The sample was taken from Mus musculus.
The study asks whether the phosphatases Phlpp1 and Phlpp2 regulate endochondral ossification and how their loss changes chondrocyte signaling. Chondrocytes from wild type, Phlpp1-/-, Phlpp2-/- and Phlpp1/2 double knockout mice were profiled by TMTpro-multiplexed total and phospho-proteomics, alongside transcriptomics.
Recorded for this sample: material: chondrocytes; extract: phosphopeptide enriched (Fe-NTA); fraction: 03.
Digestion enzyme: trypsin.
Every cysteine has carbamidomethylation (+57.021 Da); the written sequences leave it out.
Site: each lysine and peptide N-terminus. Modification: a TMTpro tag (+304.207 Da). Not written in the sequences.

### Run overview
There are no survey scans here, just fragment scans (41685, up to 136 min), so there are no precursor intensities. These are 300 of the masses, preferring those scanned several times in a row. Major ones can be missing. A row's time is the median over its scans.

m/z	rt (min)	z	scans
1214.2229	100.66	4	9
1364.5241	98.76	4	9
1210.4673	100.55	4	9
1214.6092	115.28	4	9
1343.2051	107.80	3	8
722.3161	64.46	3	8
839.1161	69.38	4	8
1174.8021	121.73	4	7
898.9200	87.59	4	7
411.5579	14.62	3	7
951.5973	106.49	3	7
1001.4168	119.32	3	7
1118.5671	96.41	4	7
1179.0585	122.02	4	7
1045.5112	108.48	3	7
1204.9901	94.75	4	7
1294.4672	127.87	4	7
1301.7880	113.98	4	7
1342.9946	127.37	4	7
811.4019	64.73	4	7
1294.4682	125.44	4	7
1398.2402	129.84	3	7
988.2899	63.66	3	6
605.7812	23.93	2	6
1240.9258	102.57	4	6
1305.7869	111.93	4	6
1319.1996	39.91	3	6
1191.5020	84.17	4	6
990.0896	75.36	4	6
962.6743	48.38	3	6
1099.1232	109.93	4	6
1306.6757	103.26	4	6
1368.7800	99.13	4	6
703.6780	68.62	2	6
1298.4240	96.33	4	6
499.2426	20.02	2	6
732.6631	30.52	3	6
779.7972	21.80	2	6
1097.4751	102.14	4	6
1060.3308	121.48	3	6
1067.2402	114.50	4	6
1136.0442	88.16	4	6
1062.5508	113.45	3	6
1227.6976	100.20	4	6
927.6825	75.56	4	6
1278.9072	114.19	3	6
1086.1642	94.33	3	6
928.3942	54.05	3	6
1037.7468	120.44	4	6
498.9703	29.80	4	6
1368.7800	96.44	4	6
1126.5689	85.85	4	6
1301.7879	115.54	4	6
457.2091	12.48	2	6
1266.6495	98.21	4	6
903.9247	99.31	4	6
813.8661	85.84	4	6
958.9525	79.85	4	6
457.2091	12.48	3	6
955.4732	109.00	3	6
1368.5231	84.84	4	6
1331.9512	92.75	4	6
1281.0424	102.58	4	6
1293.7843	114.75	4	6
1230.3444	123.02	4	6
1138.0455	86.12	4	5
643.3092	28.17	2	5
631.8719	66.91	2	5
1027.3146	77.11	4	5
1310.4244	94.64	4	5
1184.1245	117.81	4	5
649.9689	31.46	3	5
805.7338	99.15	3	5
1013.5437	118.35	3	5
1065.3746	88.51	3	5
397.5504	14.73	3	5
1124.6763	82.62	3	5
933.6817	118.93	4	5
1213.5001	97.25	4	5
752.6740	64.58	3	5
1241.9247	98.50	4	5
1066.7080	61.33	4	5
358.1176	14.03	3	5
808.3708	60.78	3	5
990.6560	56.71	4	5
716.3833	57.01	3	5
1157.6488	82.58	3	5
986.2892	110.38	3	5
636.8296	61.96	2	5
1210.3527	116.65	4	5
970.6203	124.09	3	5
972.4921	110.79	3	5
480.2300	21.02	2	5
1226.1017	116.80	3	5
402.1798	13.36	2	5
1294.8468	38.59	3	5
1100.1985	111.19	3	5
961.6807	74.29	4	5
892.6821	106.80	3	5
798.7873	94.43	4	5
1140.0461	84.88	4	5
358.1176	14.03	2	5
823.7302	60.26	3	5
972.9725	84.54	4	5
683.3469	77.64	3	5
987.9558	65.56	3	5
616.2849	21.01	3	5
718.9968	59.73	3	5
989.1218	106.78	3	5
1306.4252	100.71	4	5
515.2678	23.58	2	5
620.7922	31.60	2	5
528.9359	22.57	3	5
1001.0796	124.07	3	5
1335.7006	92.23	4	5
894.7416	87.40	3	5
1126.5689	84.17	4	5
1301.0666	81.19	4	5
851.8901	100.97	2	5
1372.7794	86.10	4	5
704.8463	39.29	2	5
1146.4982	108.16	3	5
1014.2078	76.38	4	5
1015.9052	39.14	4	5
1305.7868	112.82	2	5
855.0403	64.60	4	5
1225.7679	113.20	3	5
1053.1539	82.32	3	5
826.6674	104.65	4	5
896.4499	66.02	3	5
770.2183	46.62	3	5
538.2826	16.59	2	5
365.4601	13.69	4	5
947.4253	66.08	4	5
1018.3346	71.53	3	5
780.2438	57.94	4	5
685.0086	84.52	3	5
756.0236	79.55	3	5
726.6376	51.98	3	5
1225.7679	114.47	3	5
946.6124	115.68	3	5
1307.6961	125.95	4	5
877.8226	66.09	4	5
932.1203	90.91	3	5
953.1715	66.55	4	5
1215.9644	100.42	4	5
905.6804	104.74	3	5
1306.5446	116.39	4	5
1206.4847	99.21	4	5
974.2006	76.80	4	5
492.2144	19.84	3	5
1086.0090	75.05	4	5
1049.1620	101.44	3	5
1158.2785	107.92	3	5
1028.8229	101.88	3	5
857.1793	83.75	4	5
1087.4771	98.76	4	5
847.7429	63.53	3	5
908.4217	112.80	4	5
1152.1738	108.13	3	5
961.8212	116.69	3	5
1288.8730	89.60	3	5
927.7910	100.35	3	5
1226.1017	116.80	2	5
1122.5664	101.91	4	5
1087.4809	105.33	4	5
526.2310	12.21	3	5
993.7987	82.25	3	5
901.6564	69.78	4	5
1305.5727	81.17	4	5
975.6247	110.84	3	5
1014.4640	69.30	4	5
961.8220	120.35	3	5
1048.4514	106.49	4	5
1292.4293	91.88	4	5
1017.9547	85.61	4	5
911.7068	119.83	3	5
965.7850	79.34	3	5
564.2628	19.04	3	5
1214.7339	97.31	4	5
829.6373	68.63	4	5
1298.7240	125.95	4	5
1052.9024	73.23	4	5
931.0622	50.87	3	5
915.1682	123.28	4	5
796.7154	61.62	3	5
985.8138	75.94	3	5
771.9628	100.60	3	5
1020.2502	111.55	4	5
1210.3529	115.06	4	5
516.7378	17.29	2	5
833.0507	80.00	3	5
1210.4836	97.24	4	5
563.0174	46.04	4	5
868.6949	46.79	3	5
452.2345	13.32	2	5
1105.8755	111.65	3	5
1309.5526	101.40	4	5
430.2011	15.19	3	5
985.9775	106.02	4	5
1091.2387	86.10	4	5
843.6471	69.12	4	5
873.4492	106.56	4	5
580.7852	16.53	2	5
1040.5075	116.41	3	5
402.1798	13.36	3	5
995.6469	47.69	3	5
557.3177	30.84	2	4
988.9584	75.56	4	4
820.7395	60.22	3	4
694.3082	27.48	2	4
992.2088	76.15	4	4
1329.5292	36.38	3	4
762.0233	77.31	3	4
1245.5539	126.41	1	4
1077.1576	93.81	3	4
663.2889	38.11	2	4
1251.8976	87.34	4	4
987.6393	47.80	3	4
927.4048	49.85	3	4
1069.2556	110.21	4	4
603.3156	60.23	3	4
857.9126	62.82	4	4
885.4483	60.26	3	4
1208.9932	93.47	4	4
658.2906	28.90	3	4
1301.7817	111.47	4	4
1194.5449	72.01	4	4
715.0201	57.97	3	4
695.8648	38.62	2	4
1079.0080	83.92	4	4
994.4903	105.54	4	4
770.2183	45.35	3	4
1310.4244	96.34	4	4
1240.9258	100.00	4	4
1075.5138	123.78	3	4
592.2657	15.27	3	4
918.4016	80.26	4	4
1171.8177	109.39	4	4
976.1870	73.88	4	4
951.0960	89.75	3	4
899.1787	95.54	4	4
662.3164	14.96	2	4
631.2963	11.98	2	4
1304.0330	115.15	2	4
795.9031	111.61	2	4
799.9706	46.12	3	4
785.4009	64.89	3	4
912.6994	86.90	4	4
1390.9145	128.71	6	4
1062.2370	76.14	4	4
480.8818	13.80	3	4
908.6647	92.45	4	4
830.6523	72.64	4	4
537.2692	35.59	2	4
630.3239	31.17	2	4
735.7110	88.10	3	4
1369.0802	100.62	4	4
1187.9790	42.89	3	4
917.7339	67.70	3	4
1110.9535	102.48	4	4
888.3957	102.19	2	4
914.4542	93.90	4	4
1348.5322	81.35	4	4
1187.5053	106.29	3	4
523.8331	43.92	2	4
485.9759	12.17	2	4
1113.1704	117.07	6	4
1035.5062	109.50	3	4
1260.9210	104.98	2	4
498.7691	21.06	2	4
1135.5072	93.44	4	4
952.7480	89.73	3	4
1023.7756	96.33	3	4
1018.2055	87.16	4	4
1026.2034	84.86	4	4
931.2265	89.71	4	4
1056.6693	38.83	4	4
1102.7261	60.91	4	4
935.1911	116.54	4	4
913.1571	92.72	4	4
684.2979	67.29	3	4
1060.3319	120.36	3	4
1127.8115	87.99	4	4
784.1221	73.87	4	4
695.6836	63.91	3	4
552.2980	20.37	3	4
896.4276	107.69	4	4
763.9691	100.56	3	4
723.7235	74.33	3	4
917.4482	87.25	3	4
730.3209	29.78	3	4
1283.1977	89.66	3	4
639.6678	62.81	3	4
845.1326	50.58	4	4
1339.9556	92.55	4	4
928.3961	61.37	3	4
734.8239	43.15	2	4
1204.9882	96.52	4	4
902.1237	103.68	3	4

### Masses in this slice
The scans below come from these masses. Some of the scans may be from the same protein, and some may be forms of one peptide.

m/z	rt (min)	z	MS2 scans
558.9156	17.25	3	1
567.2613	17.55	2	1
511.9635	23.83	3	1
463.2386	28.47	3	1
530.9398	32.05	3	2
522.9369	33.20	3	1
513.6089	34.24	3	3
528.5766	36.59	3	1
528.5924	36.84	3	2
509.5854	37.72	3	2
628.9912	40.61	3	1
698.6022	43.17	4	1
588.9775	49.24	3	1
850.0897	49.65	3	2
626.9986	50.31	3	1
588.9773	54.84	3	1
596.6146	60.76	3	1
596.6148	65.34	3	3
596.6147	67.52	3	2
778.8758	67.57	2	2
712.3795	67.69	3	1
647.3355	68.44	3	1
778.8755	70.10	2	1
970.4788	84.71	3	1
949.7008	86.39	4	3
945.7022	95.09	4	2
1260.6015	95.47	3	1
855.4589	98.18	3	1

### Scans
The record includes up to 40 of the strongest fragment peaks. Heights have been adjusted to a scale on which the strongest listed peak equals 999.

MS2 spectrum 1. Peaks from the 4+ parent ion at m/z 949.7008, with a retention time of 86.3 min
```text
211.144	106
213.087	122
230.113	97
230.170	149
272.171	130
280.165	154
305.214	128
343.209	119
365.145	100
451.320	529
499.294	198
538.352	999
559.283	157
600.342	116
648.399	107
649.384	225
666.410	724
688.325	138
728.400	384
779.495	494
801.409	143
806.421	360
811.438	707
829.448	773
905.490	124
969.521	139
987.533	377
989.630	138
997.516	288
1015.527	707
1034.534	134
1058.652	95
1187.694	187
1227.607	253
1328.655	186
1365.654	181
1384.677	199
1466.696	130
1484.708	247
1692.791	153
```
Ranked matches:
1. GHTQTWPDTSS(+79.97)PEVM(+15.99)QTQVES(+79.97)PLLQSK - 0.70
2. GHTQTWPDTS(+79.97)SPEVM(+15.99)QTQVES(+79.97)PLLQSK - 0.20
The peaks do not settle the modification site.
From: Serine/arginine repetitive matrix protein 2 (Srrm2, Q8BTI8)
Marked peaks (best match):
211.144 internal-PL
213.087 internal-PD
230.113 internal-TQ
305.214 whole tag
451.320 y1
499.294 b2
538.352 y2
600.342 b3
648.399 y3-18
649.384 y3-17
666.410 y3
728.400 b4
779.495 y4
811.438 b5-18
829.448 b5
987.533 a6
989.630 y6
997.516 b6-18
1015.527 b6
1058.652 y7-98
1187.694 y8-98
1227.607 b8
1328.655 b9
1484.708 b11-98

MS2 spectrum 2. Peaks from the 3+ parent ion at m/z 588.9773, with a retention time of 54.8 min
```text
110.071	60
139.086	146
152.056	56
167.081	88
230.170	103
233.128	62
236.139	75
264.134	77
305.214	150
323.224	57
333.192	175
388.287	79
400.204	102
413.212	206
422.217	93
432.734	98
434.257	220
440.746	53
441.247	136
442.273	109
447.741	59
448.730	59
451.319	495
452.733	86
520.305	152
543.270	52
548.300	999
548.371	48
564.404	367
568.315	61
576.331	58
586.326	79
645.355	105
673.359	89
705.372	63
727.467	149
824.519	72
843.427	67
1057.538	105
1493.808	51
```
Ranked matches:
1. HSGSTS(+79.97)PYLK - 0.80
2. HSGST(+79.97)SPYLK - 0.20
The peaks do not settle the modification site.
From: Serine/arginine repetitive matrix protein 2 (Srrm2, Q8BTI8)
Marked peaks (best match):
110.071 immonium H
305.214 whole tag
422.217 b6-98^2+
442.273 b1
451.319 y1
564.404 y2
568.315 b3-18
586.326 b3
673.359 b4
727.467 y3
824.519 y4
843.427 b6-98

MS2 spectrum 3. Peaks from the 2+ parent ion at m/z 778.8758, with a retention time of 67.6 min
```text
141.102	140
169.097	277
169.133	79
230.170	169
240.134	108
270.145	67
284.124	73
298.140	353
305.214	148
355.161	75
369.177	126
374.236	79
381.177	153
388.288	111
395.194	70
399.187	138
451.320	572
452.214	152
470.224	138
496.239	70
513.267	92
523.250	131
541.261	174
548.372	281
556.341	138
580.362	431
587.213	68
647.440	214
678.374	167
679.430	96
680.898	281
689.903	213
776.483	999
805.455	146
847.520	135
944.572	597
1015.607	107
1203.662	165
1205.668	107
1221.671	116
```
Ranked matches:
1. S(+79.97)IS(+79.97)PCPK - 0.90
From: Serine/arginine repetitive matrix protein 2 (Srrm2, Q8BTI8)
Marked peaks:
305.214 whole tag
451.320 y1
548.372 y2
805.455 y4

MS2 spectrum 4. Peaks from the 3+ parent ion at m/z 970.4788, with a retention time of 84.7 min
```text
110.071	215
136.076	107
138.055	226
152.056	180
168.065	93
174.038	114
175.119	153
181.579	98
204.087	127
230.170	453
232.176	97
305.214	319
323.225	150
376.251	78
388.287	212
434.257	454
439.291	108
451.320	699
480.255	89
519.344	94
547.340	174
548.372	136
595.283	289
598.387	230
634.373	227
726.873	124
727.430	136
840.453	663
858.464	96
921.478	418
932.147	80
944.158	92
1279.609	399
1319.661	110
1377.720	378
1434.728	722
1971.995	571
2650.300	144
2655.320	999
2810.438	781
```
Ranked matches:
1. ELSHSPPREN(+0.98)S(+79.97)FESSLEFK - 0.80
From: Serine/arginine repetitive matrix protein 2 (Srrm2, Q8BTI8), if the peptide is right
Marked peaks:
110.071 immonium H
305.214 whole tag
434.257 b1
451.320 y1
480.255 internal-PPRE
519.344 a2
547.340 b2
595.283 internal-PPREN(+0.98)
598.387 y2
634.373 b3
726.873 b10^2+
727.430 y3
840.453 b5-18
858.464 b5
1434.728 b10-18

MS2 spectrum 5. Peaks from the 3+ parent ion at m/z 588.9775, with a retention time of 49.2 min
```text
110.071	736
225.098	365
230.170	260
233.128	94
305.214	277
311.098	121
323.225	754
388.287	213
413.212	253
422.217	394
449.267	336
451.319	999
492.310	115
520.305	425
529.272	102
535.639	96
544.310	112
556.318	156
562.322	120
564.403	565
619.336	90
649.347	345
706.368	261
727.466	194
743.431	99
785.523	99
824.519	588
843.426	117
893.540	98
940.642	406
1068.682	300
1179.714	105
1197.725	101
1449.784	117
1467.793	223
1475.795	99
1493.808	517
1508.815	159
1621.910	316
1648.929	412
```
Ranked matches:
1. HSGSTS(+79.97)PYLK - 0.70
2. HS(+79.97)GSTSPYLK - 0.10
3. HSGS(+79.97)TSPYLK - 0.10
4. HSGST(+79.97)SPYLK - 0.05
The peaks do not settle the modification site.
From: Serine/arginine repetitive matrix protein 2 (Srrm2, Q8BTI8)
Marked peaks (best match):
110.071 immonium H
305.214 whole tag
422.217 b6-98^2+
451.319 y1
556.318 precursor-98^3+
564.403 y2
727.466 y3
824.519 y4
843.426 b6-98
893.540 y5-98

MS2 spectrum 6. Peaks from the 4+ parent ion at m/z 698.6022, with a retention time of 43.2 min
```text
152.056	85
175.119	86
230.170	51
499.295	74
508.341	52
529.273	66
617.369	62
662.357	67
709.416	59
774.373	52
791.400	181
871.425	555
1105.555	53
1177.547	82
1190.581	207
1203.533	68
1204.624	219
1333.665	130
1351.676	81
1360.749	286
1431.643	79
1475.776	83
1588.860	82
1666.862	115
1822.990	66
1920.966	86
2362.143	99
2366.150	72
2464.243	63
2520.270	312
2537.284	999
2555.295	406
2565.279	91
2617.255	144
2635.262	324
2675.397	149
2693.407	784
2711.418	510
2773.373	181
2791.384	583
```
Ranked matches:
1. S(+79.97)RSGSSQELDGKPSASPQER - 0.35
2. SRS(+79.97)GSSQELDGKPSASPQER - 0.25
3. SRSGS(+79.97)SQELDGKPSASPQER - 0.15
4. SRSGSS(+79.97)QELDGKPSASPQER - 0.10
The peaks do not settle the modification site.
From: Serine/arginine repetitive matrix protein 2 (Srrm2, Q8BTI8)
Marked peaks (best match):
175.119 y1
529.273 y4
617.369 b3-98
774.373 y7
871.425 y8
1105.555 b8-98
1203.533 b8
1333.665 b10-98
1360.749 y10
1431.643 b10
1475.776 y11
1588.860 y12
1822.990 b12-98
1920.966 b12
2617.255 b19
2791.384 precursor

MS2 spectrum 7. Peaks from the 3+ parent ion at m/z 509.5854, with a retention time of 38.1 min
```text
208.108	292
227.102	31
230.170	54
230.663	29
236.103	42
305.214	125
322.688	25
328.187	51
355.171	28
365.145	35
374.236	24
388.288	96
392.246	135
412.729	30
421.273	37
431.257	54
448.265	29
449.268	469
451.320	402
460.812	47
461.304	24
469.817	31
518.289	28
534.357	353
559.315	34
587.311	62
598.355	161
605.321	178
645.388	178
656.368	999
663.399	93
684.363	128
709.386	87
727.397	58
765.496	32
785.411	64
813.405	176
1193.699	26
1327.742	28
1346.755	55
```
Ranked matches:
1. SGSS(+79.97)PEM(+15.99)K - 0.80
2. SGS(+79.97)SPEM(+15.99)K - 0.20
The peaks do not settle the modification site.
From: Serine/arginine repetitive matrix protein 2 (Srrm2, Q8BTI8)
Marked peaks (best match):
305.214 whole tag
392.246 b1
412.729 y4^2+
421.273 a2
431.257 b2-18
449.268 b2
451.320 y1
518.289 b3-18
534.357 y2-64
598.355 y2
605.321 b4-98
663.399 y3-64
709.386 y3-18
727.397 y3

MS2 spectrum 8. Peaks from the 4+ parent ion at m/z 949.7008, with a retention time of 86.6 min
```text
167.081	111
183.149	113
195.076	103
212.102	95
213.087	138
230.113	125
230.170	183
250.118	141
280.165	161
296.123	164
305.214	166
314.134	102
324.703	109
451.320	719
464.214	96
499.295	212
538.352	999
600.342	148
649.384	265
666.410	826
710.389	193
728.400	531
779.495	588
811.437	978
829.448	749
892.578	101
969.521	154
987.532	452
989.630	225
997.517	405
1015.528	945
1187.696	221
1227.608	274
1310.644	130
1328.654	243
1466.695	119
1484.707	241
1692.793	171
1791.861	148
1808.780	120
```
Ranked matches:
1. GHTQTWPDTSS(+79.97)PEVM(+15.99)QTQVES(+79.97)PLLQSK - 0.70
2. GHTQTWPDTS(+79.97)SPEVM(+15.99)QTQVES(+79.97)PLLQSK - 0.15
3. GHTQTWPDTSS(+79.97)PEVM(+15.99)QT(+79.97)QVESPLLQSK - 0.05
The peaks do not settle the modification site.
From: Serine/arginine repetitive matrix protein 2 (Srrm2, Q8BTI8)
Marked peaks (best match):
212.102 internal-TQ-18
213.087 internal-PD
230.113 internal-TQ
296.123 internal-PDT-18
305.214 whole tag
314.134 internal-PDT
324.703 y3-18^2+
451.320 y1
499.295 b2
538.352 y2
600.342 b3
649.384 y3-17
666.410 y3
710.389 b4-18
728.400 b4
779.495 y4
811.437 b5-18
829.448 b5
892.578 y5
987.532 a6
989.630 y6
997.517 b6-18
1015.528 b6
1187.696 y8-98
1227.608 b8
1310.644 b9-18
1328.654 b9
1484.707 b11-98
1808.780 b13

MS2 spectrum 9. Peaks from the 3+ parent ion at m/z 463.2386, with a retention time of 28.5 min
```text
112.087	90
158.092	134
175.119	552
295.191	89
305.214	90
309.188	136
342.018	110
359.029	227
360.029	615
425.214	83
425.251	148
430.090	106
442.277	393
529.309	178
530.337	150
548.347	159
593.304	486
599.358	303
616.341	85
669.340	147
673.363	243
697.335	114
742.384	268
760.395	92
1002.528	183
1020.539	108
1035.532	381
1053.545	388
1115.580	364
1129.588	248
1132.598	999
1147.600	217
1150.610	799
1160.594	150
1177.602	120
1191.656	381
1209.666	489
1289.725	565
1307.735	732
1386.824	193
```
Ranked matches:
1. SRS(+79.97)GSSPGLR - 0.80
2. S(+79.97)RSGSSPGLR - 0.20
The peaks do not settle the modification site.
From: Serine/arginine repetitive matrix protein 2 (Srrm2, Q8BTI8)
Marked peaks (best match):
112.087 immonium R-17
158.092 y1-17
175.119 y1
305.214 whole tag
309.188 b3-98^2+
425.251 y4-17
442.277 y4
529.309 y5
530.337 b2-18
548.347 b2
616.341 y6
673.363 y7
697.335 b3-18
742.384 y8-98
1002.528 b8-98

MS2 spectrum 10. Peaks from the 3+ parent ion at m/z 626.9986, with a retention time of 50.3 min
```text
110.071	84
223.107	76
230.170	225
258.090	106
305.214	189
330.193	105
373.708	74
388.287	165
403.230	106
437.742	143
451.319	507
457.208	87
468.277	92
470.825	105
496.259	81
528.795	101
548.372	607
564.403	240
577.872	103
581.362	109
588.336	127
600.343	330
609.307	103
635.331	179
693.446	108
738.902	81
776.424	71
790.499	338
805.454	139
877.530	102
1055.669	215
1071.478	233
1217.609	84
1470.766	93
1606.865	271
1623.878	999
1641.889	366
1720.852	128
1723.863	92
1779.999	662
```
Ranked matches:
1. ERS(+79.97)SSASPELK - 0.90
2. ERSS(+79.97)SASPELK - 0.05
The peaks do not settle the modification site.
From: Serine/arginine repetitive matrix protein 2 (Srrm2, Q8BTI8)
Marked peaks (best match):
305.214 whole tag
330.193 b3-98^2+
373.708 b4-98^2+
451.319 y1
457.208 b5-18^2+
496.259 b7-98^2+
564.403 y2
609.307 b9-98^2+
693.446 y3
790.499 y4
877.530 y5
1071.478 b7-18
1217.609 b9-98

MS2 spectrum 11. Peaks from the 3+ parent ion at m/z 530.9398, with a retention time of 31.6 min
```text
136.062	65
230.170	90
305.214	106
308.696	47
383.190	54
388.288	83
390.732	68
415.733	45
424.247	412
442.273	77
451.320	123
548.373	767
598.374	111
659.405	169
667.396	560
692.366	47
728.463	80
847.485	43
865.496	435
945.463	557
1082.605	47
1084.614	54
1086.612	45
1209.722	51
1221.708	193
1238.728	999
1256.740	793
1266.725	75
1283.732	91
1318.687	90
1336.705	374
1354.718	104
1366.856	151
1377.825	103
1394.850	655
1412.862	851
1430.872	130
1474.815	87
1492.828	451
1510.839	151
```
Ranked matches:
1. HRS(+79.97)PT(+79.97)PK - 0.99
From: Serine/arginine repetitive matrix protein 2 (Srrm2, Q8BTI8)
Marked peaks:
305.214 whole tag
383.190 b3^2+
442.273 b1
451.320 y1
548.373 y2
598.374 b2
667.396 b3-98
728.463 y4-98
945.463 b5-98

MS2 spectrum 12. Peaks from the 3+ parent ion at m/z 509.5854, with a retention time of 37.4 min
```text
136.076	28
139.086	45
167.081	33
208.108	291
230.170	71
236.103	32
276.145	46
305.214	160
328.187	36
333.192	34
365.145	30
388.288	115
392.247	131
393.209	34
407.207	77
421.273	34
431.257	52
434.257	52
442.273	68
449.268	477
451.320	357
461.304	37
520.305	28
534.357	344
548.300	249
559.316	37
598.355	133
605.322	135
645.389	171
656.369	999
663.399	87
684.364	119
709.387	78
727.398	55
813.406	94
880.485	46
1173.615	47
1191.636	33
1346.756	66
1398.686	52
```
Ranked matches:
1. SGSS(+79.97)PEM(+15.99)K - 0.90
2. SGS(+79.97)SPEM(+15.99)K - 0.10
The peaks do not settle the modification site.
From: Serine/arginine repetitive matrix protein 2 (Srrm2, Q8BTI8)
Marked peaks (best match):
305.214 whole tag
392.247 b1
421.273 a2
431.257 b2-18
449.268 b2
451.320 y1
534.357 y2-64
598.355 y2
605.322 b4-98
663.399 y3-64
709.387 y3-18
727.398 y3

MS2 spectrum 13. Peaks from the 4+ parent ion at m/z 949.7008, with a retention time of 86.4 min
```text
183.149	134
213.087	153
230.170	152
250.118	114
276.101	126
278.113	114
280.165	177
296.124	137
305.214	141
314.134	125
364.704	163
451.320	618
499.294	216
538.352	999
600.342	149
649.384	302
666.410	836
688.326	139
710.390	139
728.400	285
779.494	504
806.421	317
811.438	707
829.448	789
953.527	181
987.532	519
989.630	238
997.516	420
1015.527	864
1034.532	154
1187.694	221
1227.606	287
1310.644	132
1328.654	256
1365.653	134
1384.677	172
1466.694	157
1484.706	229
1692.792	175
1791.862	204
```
Ranked matches:
1. GHTQTWPDTSS(+79.97)PEVM(+15.99)QTQVES(+79.97)PLLQSK - 0.70
2. GHTQTWPDTS(+79.97)SPEVM(+15.99)QTQVES(+79.97)PLLQSK - 0.15
The peaks do not settle the modification site.
From: Serine/arginine repetitive matrix protein 2 (Srrm2, Q8BTI8)
Marked peaks (best match):
213.087 internal-PD
276.101 internal-M(+15.99)Q
296.124 internal-PDT-18
305.214 whole tag
314.134 internal-PDT
364.704 b4^2+
451.320 y1
499.294 b2
538.352 y2
600.342 b3
649.384 y3-17
666.410 y3
710.390 b4-18
728.400 b4
779.494 y4
811.438 b5-18
829.448 b5
987.532 a6
989.630 y6
997.516 b6-18
1015.527 b6
1187.694 y8-98
1227.606 b8
1310.644 b9-18
1328.654 b9
1484.706 b11-98

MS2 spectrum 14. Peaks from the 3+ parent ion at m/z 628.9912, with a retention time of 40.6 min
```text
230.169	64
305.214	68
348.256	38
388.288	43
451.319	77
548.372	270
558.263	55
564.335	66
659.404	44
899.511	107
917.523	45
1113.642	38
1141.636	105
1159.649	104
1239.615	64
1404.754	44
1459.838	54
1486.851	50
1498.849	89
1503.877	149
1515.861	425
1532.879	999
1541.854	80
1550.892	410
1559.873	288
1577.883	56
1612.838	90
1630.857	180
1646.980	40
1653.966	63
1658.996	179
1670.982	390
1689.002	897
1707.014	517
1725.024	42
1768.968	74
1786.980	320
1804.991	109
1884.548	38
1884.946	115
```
Ranked matches:
1. RGSRS(+79.97)S(+79.97)IEPK - 0.25
2. RGS(+79.97)RS(+79.97)SIEPK - 0.20
3. RGS(+79.97)RSS(+79.97)IEPK - 0.10
The peaks do not settle the modification site.
From: Serine/arginine repetitive matrix protein 2 (Srrm2, Q8BTI8), if the peptide is right
Marked peaks (best match):
305.214 whole tag
451.319 y1
548.372 y2
659.404 y3-18
1239.615 b8-98

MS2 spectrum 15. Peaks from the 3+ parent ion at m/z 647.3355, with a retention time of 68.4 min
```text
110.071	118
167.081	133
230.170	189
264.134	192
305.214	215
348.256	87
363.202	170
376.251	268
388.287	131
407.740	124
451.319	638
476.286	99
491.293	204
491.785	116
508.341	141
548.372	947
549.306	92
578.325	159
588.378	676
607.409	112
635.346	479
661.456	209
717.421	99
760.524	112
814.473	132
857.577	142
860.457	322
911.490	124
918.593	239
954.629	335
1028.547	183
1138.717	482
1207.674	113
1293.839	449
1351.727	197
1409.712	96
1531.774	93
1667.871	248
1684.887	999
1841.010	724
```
Ranked matches:
1. WSGPQVS(+79.97)PEHK - 0.99
From: Serine/arginine repetitive matrix protein 2 (Srrm2, Q8BTI8)
Marked peaks:
110.071 immonium H
305.214 whole tag
407.740 y4^2+
451.319 y1
491.293 b1
491.785 y6-98^2+
578.325 b2
588.378 y2
635.346 b3
717.421 y3
814.473 y4
860.457 b5
1028.547 b7-98
1207.674 y8-98
1351.727 y10-98

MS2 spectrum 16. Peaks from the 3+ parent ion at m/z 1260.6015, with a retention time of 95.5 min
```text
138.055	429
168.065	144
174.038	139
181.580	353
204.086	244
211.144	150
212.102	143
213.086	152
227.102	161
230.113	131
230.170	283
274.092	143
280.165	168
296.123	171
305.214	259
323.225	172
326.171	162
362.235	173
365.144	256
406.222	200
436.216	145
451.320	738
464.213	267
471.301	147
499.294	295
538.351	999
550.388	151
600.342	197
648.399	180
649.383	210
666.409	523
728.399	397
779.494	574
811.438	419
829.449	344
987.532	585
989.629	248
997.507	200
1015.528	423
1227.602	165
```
Ranked matches:
1. GHTQTWPDTSS(+79.97)PEVMQTQVES(+79.97)PLLQSK - 0.55
2. GHTQTWPDTS(+79.97)SPEVMQTQVES(+79.97)PLLQSK - 0.15
3. GHTQTWPDTSSPEVMQT(+79.97)QVES(+79.97)PLLQSK - 0.05
4. GHTQTWPDT(+79.97)SSPEVMQTQVES(+79.97)PLLQSK - 0.05
The peaks do not settle the modification site.
From: Serine/arginine repetitive matrix protein 2 (Srrm2, Q8BTI8), if the peptide is right
Marked peaks (best match):
211.144 internal-PL
212.102 internal-TQ-18
213.086 internal-PD
227.102 internal-PE
230.113 internal-TQ
305.214 whole tag
326.171 internal-PEV
362.235 b1
406.222 b5-18^2+
451.320 y1
471.301 a2
499.294 b2
538.351 y2
600.342 b3
648.399 y3-18
649.383 y3-17
666.409 y3
728.399 b4
779.494 y4
811.438 b5-18
829.449 b5
987.532 a6
989.629 y6
997.507 b6-18
1015.528 b6
1227.602 b8

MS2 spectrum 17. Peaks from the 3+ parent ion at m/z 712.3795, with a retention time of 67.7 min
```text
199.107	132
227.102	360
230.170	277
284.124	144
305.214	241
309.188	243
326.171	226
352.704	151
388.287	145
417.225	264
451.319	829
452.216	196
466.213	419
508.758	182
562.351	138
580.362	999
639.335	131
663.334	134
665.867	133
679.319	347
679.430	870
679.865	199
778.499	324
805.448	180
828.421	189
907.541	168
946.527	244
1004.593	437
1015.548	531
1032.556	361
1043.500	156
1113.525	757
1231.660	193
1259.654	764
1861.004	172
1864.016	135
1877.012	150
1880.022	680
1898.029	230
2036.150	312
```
Ranked matches:
1. RSS(+79.97)SELSPEVVEK - 0.55
2. RS(+79.97)SSELSPEVVEK - 0.35
3. RSSS(+79.97)ELSPEVVEK - 0.05
The peaks do not settle the modification site.
From: Serine/arginine repetitive matrix protein 2 (Srrm2, Q8BTI8)
Marked peaks (best match):
199.107 internal-PE-28
227.102 internal-PE
305.214 whole tag
309.188 b3-98^2+
326.171 internal-PEV
352.704 b4-98^2+
417.225 b5-98^2+
451.319 y1
466.213 b5^2+
562.351 y2-18
580.362 y2
679.319 b9^2+
679.430 y3
679.865 b10-98^2+
778.499 y4
907.541 y5
946.527 b6-98
1004.593 y6
1113.525 b7-18
1259.654 b9-98

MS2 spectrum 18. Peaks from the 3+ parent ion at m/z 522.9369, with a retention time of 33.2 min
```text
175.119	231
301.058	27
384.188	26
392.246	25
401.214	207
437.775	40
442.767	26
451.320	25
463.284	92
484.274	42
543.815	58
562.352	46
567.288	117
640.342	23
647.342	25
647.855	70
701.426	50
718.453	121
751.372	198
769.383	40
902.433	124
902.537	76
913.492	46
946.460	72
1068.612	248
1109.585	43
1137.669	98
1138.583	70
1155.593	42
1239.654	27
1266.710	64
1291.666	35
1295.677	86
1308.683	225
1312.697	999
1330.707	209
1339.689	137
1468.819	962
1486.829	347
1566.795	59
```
Ranked matches:
1. SAVRPSPS(+79.97)PER - 0.95
From: Serine/arginine repetitive matrix protein 2 (Srrm2, Q8BTI8)
Marked peaks:
175.119 y1
384.188 y3-17
392.246 b1
401.214 y3
442.767 b6-18^2+
463.284 b2
562.352 b3
567.288 y5-98
647.855 b10-98^2+
701.426 b4-17
718.453 b4
751.372 y7-98
902.537 b6
1068.612 b8-98
1566.795 precursor

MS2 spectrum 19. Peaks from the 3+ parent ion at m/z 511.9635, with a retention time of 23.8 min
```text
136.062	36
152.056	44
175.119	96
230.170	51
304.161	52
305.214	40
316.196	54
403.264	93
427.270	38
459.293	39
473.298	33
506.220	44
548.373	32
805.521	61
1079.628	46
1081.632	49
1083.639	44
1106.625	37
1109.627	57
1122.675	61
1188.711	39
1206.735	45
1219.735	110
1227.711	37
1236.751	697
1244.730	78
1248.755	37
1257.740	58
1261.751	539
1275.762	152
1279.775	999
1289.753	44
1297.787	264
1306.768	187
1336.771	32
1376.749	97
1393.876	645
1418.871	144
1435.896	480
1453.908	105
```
Ranked matches:
1. SRT(+79.97)PTKR - 0.15
2. S(+79.97)RTPTKR - 0.15
The peaks do not settle the modification site.
From: Serine/arginine repetitive matrix protein 2 (Srrm2, Q8BTI8), if the peptide is right
Marked peaks (best match):
175.119 y1
305.214 whole tag
316.196 b3-98^2+
403.264 y4^2+
805.521 y4

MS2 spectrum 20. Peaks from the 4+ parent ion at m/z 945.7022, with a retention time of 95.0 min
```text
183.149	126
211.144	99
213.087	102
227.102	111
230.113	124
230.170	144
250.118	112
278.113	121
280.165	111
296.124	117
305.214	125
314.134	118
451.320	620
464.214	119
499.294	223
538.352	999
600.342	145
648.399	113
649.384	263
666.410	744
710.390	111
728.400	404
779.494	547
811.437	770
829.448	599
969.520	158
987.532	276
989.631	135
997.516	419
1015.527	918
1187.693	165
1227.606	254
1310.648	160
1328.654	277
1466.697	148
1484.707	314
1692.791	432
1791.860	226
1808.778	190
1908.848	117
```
Ranked matches:
1. GHTQTWPDTSS(+79.97)PEVMQTQVES(+79.97)PLLQSK - 0.70
2. GHTQTWPDTS(+79.97)SPEVMQTQVES(+79.97)PLLQSK - 0.15
3. GHTQTWPDTSS(+79.97)PEVMQT(+79.97)QVESPLLQSK - 0.05
The peaks do not settle the modification site.
From: Serine/arginine repetitive matrix protein 2 (Srrm2, Q8BTI8)
Marked peaks (best match):
183.149 internal-PL-28
211.144 internal-PL
213.087 internal-PD
227.102 internal-PE
230.113 internal-TQ
296.124 internal-PDT-18
305.214 whole tag
314.134 internal-PDT
451.320 y1
499.294 b2
538.352 y2
600.342 b3
648.399 y3-18
649.384 y3-17
666.410 y3
710.390 b4-18
728.400 b4
779.494 y4
811.437 b5-18
829.448 b5
987.532 a6
989.631 y6
997.516 b6-18
1015.527 b6
1187.693 y8-98
1227.606 b8
1310.648 b9-18
1328.654 b9
1484.707 b11-98
1808.778 b13

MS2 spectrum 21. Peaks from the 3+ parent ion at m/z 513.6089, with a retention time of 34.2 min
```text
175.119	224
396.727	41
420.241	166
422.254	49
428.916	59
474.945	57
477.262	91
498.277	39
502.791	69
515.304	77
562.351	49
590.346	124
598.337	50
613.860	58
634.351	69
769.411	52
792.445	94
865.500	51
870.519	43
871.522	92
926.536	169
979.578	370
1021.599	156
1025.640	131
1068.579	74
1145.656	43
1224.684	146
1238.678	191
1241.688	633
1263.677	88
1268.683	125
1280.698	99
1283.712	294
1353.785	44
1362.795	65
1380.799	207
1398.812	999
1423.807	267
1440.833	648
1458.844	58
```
Ranked matches:
1. DGLPRT(+79.97)PSRR - 0.98
From: Serine/arginine repetitive matrix protein 2 (Srrm2, Q8BTI8)
Marked peaks:
175.119 y1
420.241 b1
422.254 b5^2+
477.262 b2
498.277 y4-17
515.304 y4
562.351 a3
590.346 b3
598.337 y5-98
926.536 b6-98
1021.599 y9-98

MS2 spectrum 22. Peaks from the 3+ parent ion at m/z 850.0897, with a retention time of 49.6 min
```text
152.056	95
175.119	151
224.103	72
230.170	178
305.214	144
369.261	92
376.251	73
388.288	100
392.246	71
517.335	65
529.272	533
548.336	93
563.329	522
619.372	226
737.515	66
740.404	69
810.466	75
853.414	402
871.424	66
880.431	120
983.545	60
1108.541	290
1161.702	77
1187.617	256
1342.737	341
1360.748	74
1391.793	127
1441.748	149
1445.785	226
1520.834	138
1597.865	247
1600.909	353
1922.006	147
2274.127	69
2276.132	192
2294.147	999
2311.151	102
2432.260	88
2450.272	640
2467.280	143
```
Ranked matches:
1. SGSSQELDGKPSAS(+79.97)PQER - 0.75
2. SGSSQELDGKPS(+79.97)ASPQER - 0.10
The peaks do not settle the modification site.
From: Serine/arginine repetitive matrix protein 2 (Srrm2, Q8BTI8)
Marked peaks (best match):
175.119 y1
305.214 whole tag
392.246 b1
529.272 y4
853.414 y8-98
880.431 b6
1108.541 b8
1342.737 y10-98
1597.865 b10
1922.006 b14-98

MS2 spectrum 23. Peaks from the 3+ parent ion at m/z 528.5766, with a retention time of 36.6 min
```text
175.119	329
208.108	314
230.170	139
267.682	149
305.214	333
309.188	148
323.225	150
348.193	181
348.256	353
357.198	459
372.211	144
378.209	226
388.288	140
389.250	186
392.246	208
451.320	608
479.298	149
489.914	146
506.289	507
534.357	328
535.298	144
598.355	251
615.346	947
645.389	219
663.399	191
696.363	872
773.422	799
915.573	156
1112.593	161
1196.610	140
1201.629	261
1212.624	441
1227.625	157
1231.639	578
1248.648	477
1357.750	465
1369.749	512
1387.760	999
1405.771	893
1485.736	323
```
Ranked matches:
1. SS(+79.97)RSS(+79.97)PELTR - 0.70
2. SSRS(+79.97)S(+79.97)PELTR - 0.05
3. SS(+79.97)RS(+79.97)SPELTR - 0.05
The peaks do not settle the modification site.
From: Serine/arginine repetitive matrix protein 2 (Srrm2, Q8BTI8)
Marked peaks (best match):
175.119 y1
305.214 whole tag
309.188 b3-98^2+
389.250 y3
392.246 b1
615.346 y5

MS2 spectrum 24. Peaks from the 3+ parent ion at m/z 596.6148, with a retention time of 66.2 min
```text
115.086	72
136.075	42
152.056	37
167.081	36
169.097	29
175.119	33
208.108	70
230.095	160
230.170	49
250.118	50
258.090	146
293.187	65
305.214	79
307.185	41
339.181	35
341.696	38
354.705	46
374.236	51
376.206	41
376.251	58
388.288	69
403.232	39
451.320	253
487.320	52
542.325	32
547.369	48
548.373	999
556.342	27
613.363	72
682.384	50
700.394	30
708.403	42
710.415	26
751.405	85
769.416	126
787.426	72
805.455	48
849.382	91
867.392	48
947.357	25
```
Ranked matches:
1. S(+79.97)LSGSS(+79.97)PCPK - 0.50
2. S(+79.97)LS(+79.97)GSSPCPK - 0.15
3. S(+79.97)LSGS(+79.97)SPCPK - 0.15
4. SLS(+79.97)GSS(+79.97)PCPK - 0.10
The peaks do not settle the modification site.
From: Serine/arginine repetitive matrix protein 2 (Srrm2, Q8BTI8)
Marked peaks (best match):
230.095 internal-PC-28
258.090 internal-PC
305.214 whole tag
354.705 y3^2+
403.232 y4^2+
451.320 y1
487.320 b2-98
548.373 y2
708.403 y3
805.455 y4

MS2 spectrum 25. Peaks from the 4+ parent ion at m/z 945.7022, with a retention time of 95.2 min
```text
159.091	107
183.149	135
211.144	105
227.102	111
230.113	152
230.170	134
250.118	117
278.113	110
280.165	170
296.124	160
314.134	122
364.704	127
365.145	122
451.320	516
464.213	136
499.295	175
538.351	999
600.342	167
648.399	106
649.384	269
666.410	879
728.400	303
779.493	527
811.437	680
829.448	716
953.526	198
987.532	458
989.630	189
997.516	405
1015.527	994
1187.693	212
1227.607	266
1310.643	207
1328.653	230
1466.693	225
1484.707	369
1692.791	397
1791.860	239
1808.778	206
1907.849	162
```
Ranked matches:
1. GHTQTWPDTSS(+79.97)PEVMQTQVES(+79.97)PLLQSK - 0.70
2. GHTQTWPDTS(+79.97)SPEVMQTQVES(+79.97)PLLQSK - 0.20
3. GHTQTWPDTSS(+79.97)PEVMQT(+79.97)QVESPLLQSK - 0.05
The peaks do not settle the modification site.
From: Serine/arginine repetitive matrix protein 2 (Srrm2, Q8BTI8)
Marked peaks (best match):
159.091 immonium W
183.149 internal-PL-28
211.144 internal-PL
227.102 internal-PE
230.113 internal-TQ
296.124 internal-PDT-18
314.134 internal-PDT
364.704 b4^2+
451.320 y1
499.295 b2
538.351 y2
600.342 b3
648.399 y3-18
649.384 y3-17
666.410 y3
728.400 b4
779.493 y4
811.437 b5-18
829.448 b5
987.532 a6
989.630 y6
997.516 b6-18
1015.527 b6
1187.693 y8-98
1227.607 b8
1310.643 b9-18
1328.653 b9
1484.707 b11-98
1808.778 b13
1907.849 b14

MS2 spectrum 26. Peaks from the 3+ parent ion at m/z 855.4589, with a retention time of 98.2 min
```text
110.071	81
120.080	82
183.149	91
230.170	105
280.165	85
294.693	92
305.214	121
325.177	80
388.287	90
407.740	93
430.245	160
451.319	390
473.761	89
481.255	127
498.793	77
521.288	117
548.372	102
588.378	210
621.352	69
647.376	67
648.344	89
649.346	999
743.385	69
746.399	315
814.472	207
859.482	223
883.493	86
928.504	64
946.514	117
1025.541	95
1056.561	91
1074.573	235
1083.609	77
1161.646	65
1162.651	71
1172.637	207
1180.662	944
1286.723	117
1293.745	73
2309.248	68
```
Ranked matches:
1. SEQPLSQVLPSLS(+79.97)PEHK - 0.99
From: Serine/arginine repetitive matrix protein 2 (Srrm2, Q8BTI8)
Marked peaks:
110.071 immonium H
294.693 y2^2+
305.214 whole tag
407.740 y4^2+
451.319 y1
498.793 y6-98^2+
521.288 b2
588.378 y2
621.352 a3
647.376 y9-98^2+
649.346 b3
746.399 b4
814.472 y4
859.482 b5
883.493 y5-98
928.504 b6-18
946.514 b6
1056.561 b7-18
1074.573 b7
1083.609 y7-98
1180.662 y8-98
1286.723 b9
1293.745 y9-98

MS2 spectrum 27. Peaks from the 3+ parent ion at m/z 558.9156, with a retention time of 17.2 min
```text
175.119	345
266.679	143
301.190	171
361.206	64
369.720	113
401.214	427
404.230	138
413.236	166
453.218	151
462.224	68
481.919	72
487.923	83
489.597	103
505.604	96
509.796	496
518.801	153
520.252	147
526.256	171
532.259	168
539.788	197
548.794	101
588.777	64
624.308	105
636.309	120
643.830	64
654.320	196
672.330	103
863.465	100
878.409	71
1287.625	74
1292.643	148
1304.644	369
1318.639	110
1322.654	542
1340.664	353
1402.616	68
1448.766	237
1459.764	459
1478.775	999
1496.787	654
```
Ranked matches:
1. ARS(+79.97)HSPSS(+79.97)PER - 0.70
2. ARS(+79.97)HS(+79.97)PSSPER - 0.20
3. ARS(+79.97)HSPS(+79.97)SPER - 0.05
The peaks do not settle the modification site.
From: Serine/arginine repetitive matrix protein 2 (Srrm2, Q8BTI8)
Marked peaks (best match):
175.119 y1
266.679 b2^2+
301.190 b3-98^2+
369.720 b4-98^2+
401.214 y3
413.236 b5-98^2+
453.218 b5-18^2+
462.224 b5^2+
526.256 precursor-98^3+
588.777 b8-98^2+
654.320 y6-98
878.409 y8-98
1402.616 b10-98

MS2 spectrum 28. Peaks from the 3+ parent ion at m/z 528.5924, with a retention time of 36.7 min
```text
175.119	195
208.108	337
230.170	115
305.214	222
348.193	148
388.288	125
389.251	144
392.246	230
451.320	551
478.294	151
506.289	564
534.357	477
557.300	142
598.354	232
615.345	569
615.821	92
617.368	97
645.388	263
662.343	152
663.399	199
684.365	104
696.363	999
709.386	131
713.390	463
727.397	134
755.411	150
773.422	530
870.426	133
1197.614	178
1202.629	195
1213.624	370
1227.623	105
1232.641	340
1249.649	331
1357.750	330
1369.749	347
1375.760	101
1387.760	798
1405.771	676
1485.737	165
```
Ranked matches:
1. SNS(+79.97)SPEM(+15.99)K - 0.55
2. SNSS(+79.97)PEM(+15.99)K - 0.45
The peaks do not settle the modification site.
From: Serine/arginine repetitive matrix protein 2 (Srrm2, Q8BTI8)
Marked peaks (best match):
305.214 whole tag
392.246 b1
451.320 y1
478.294 a2
506.289 b2
534.357 y2-64
598.354 y2
662.343 b4-98
663.399 y3-64
709.386 y3-18
727.397 y3

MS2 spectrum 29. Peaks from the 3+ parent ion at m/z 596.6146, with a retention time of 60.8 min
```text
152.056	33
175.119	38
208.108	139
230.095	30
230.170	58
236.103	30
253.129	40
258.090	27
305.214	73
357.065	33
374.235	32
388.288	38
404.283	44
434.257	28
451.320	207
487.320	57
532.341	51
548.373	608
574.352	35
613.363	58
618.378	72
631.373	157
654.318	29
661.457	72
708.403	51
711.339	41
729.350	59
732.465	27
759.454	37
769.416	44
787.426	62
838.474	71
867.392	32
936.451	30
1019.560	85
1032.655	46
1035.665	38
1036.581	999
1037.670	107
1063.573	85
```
Ranked matches:
1. S(+79.97)LSGSS(+79.97)PCPK - 0.90
2. S(+79.97)LSGS(+79.97)SPCPK - 0.05
The peaks do not settle the modification site.
From: Serine/arginine repetitive matrix protein 2 (Srrm2, Q8BTI8)
Marked peaks (best match):
305.214 whole tag
451.320 y1
487.320 b2-98
548.373 y2
574.352 b3-98
631.373 b4-98
654.318 b3-18
708.403 y3
711.339 b4-18
729.350 b4

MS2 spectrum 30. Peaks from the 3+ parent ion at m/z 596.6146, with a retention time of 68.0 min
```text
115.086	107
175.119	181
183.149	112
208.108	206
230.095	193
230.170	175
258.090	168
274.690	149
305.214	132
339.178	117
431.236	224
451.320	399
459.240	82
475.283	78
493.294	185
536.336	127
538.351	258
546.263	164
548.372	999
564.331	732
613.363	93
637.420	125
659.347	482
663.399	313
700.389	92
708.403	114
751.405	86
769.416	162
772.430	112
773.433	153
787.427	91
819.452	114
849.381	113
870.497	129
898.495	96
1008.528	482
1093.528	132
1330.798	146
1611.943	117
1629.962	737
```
Ranked matches:
1. SLSGS(+79.97)S(+79.97)PCPK - 0.35
2. SLS(+79.97)GSS(+79.97)PCPK - 0.35
3. S(+79.97)LSGSS(+79.97)PCPK - 0.05
4. SLS(+79.97)GS(+79.97)SPCPK - 0.05
The peaks do not settle the modification site.
From: Serine/arginine repetitive matrix protein 2 (Srrm2, Q8BTI8)
Marked peaks (best match):
274.690 y2^2+
305.214 whole tag
451.320 y1
548.372 y2
708.403 y3

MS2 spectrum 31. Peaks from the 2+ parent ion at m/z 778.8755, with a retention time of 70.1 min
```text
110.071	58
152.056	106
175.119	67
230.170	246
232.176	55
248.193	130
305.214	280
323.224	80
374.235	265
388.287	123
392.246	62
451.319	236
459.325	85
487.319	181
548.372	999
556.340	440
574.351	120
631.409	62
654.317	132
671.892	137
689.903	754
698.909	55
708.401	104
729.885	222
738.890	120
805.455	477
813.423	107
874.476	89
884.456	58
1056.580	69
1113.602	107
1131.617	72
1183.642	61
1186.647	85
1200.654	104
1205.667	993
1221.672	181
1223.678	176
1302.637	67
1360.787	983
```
The same precursor as scan 3, but 3 min later. The peaks in common include that scan's y1, y2 and y4.
Ranked matches:
1. S(+79.97)IS(+79.97)PCPK - 0.99
From: Serine/arginine repetitive matrix protein 2 (Srrm2, Q8BTI8)
Marked peaks:
305.214 whole tag
451.319 y1
487.319 b2-98
548.372 y2
654.317 b3-98
708.401 y3
729.885 precursor-98^2+
805.455 y4
874.476 y5-98

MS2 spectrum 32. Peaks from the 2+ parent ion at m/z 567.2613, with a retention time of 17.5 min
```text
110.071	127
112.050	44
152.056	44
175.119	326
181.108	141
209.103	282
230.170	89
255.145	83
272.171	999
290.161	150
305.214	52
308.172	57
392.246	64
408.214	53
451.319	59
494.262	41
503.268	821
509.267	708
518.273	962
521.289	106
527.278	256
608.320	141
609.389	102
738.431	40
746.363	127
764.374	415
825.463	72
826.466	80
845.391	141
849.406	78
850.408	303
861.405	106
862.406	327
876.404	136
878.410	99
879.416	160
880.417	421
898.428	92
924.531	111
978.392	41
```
Ranked matches:
1. SESSS(+79.97)PR - 0.95
From: Serine/arginine repetitive matrix protein 2 (Srrm2, Q8BTI8)
Marked peaks:
175.119 y1
255.145 y2-17
272.171 y2
305.214 whole tag
392.246 b1
518.273 precursor-98^2+
521.289 b2
608.320 b3
764.374 b5-98

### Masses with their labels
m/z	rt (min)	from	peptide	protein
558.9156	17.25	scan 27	ARS(+79.97)HSPSS(+79.97)PER (site uncertain)	Srrm2
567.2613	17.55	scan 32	SESSS(+79.97)PR	Srrm2
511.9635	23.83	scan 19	SRT(+79.97)PTKR (only a guess)	Srrm2, if the peptide is right
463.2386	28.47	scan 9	SRS(+79.97)GSSPGLR (site uncertain)	Srrm2
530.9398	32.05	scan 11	HRS(+79.97)PT(+79.97)PK	Srrm2
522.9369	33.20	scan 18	SAVRPSPS(+79.97)PER	Srrm2
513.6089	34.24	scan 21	DGLPRT(+79.97)PSRR	Srrm2
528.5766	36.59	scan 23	SS(+79.97)RSS(+79.97)PELTR (site uncertain)	Srrm2
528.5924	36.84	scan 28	SNS(+79.97)SPEM(+15.99)K (site uncertain)	Srrm2
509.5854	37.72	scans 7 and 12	SGSS(+79.97)PEM(+15.99)K (site uncertain)	Srrm2
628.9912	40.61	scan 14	RGSRS(+79.97)S(+79.97)IEPK (only a guess)	Srrm2, if the peptide is right
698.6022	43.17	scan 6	S(+79.97)RSGSSQELDGKPSASPQER (site uncertain)	Srrm2
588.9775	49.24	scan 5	HSGSTS(+79.97)PYLK (site uncertain)	Srrm2
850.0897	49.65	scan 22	SGSSQELDGKPSAS(+79.97)PQER (site uncertain)	Srrm2
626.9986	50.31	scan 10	ERS(+79.97)SSASPELK (site uncertain)	Srrm2
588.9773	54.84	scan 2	HSGSTS(+79.97)PYLK (site uncertain)	Srrm2
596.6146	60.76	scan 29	S(+79.97)LSGSS(+79.97)PCPK (site uncertain)	Srrm2
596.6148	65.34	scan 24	S(+79.97)LSGSS(+79.97)PCPK (site uncertain)	Srrm2
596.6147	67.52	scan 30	SLSGS(+79.97)S(+79.97)PCPK (site uncertain)	Srrm2
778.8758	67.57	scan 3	S(+79.97)IS(+79.97)PCPK	Srrm2
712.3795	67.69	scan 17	RSS(+79.97)SELSPEVVEK (site uncertain)	Srrm2
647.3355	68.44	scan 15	WSGPQVS(+79.97)PEHK	Srrm2
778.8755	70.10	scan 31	S(+79.97)IS(+79.97)PCPK	Srrm2
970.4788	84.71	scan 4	ELSHSPPREN(+0.98)S(+79.97)FESSLEFK (uncertain)	Srrm2, if the peptide is right
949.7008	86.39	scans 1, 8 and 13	GHTQTWPDTSS(+79.97)PEVM(+15.99)QTQVES(+79.97)PLLQSK (site uncertain)	Srrm2
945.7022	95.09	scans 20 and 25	GHTQTWPDTSS(+79.97)PEVMQTQVES(+79.97)PLLQSK (site uncertain)	Srrm2
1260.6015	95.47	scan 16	GHTQTWPDTSS(+79.97)PEVMQTQVES(+79.97)PLLQSK (uncertain)	Srrm2, if the peptide is right
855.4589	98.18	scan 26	SEQPLSQVLPSLS(+79.97)PEHK	Srrm2

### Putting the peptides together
- Scans 1, 2, 3, 5, 6, 7, 8, 9, 10, 11, 12, 13, 15, 17, 18, 20, 21, 22, 23, 24, 25, 26, 27, 28, 29, 30, 31 and 32: 19 peptides of Serine/arginine repetitive matrix protein 2 (Srrm2, Q8BTI8). These scans cover residues 200-206, 229-235, 344-354, 741-748, 773-782, 926-932, 959-968, 1028-1054, 1204-1220, 1263-1273, 1337-1349, 1374-1404, 1451-1461, 1493-1512, 1554-1561 and 1646-1655 of its 2703 residues. Scans 4, 14, 16 and 19 may belong here too.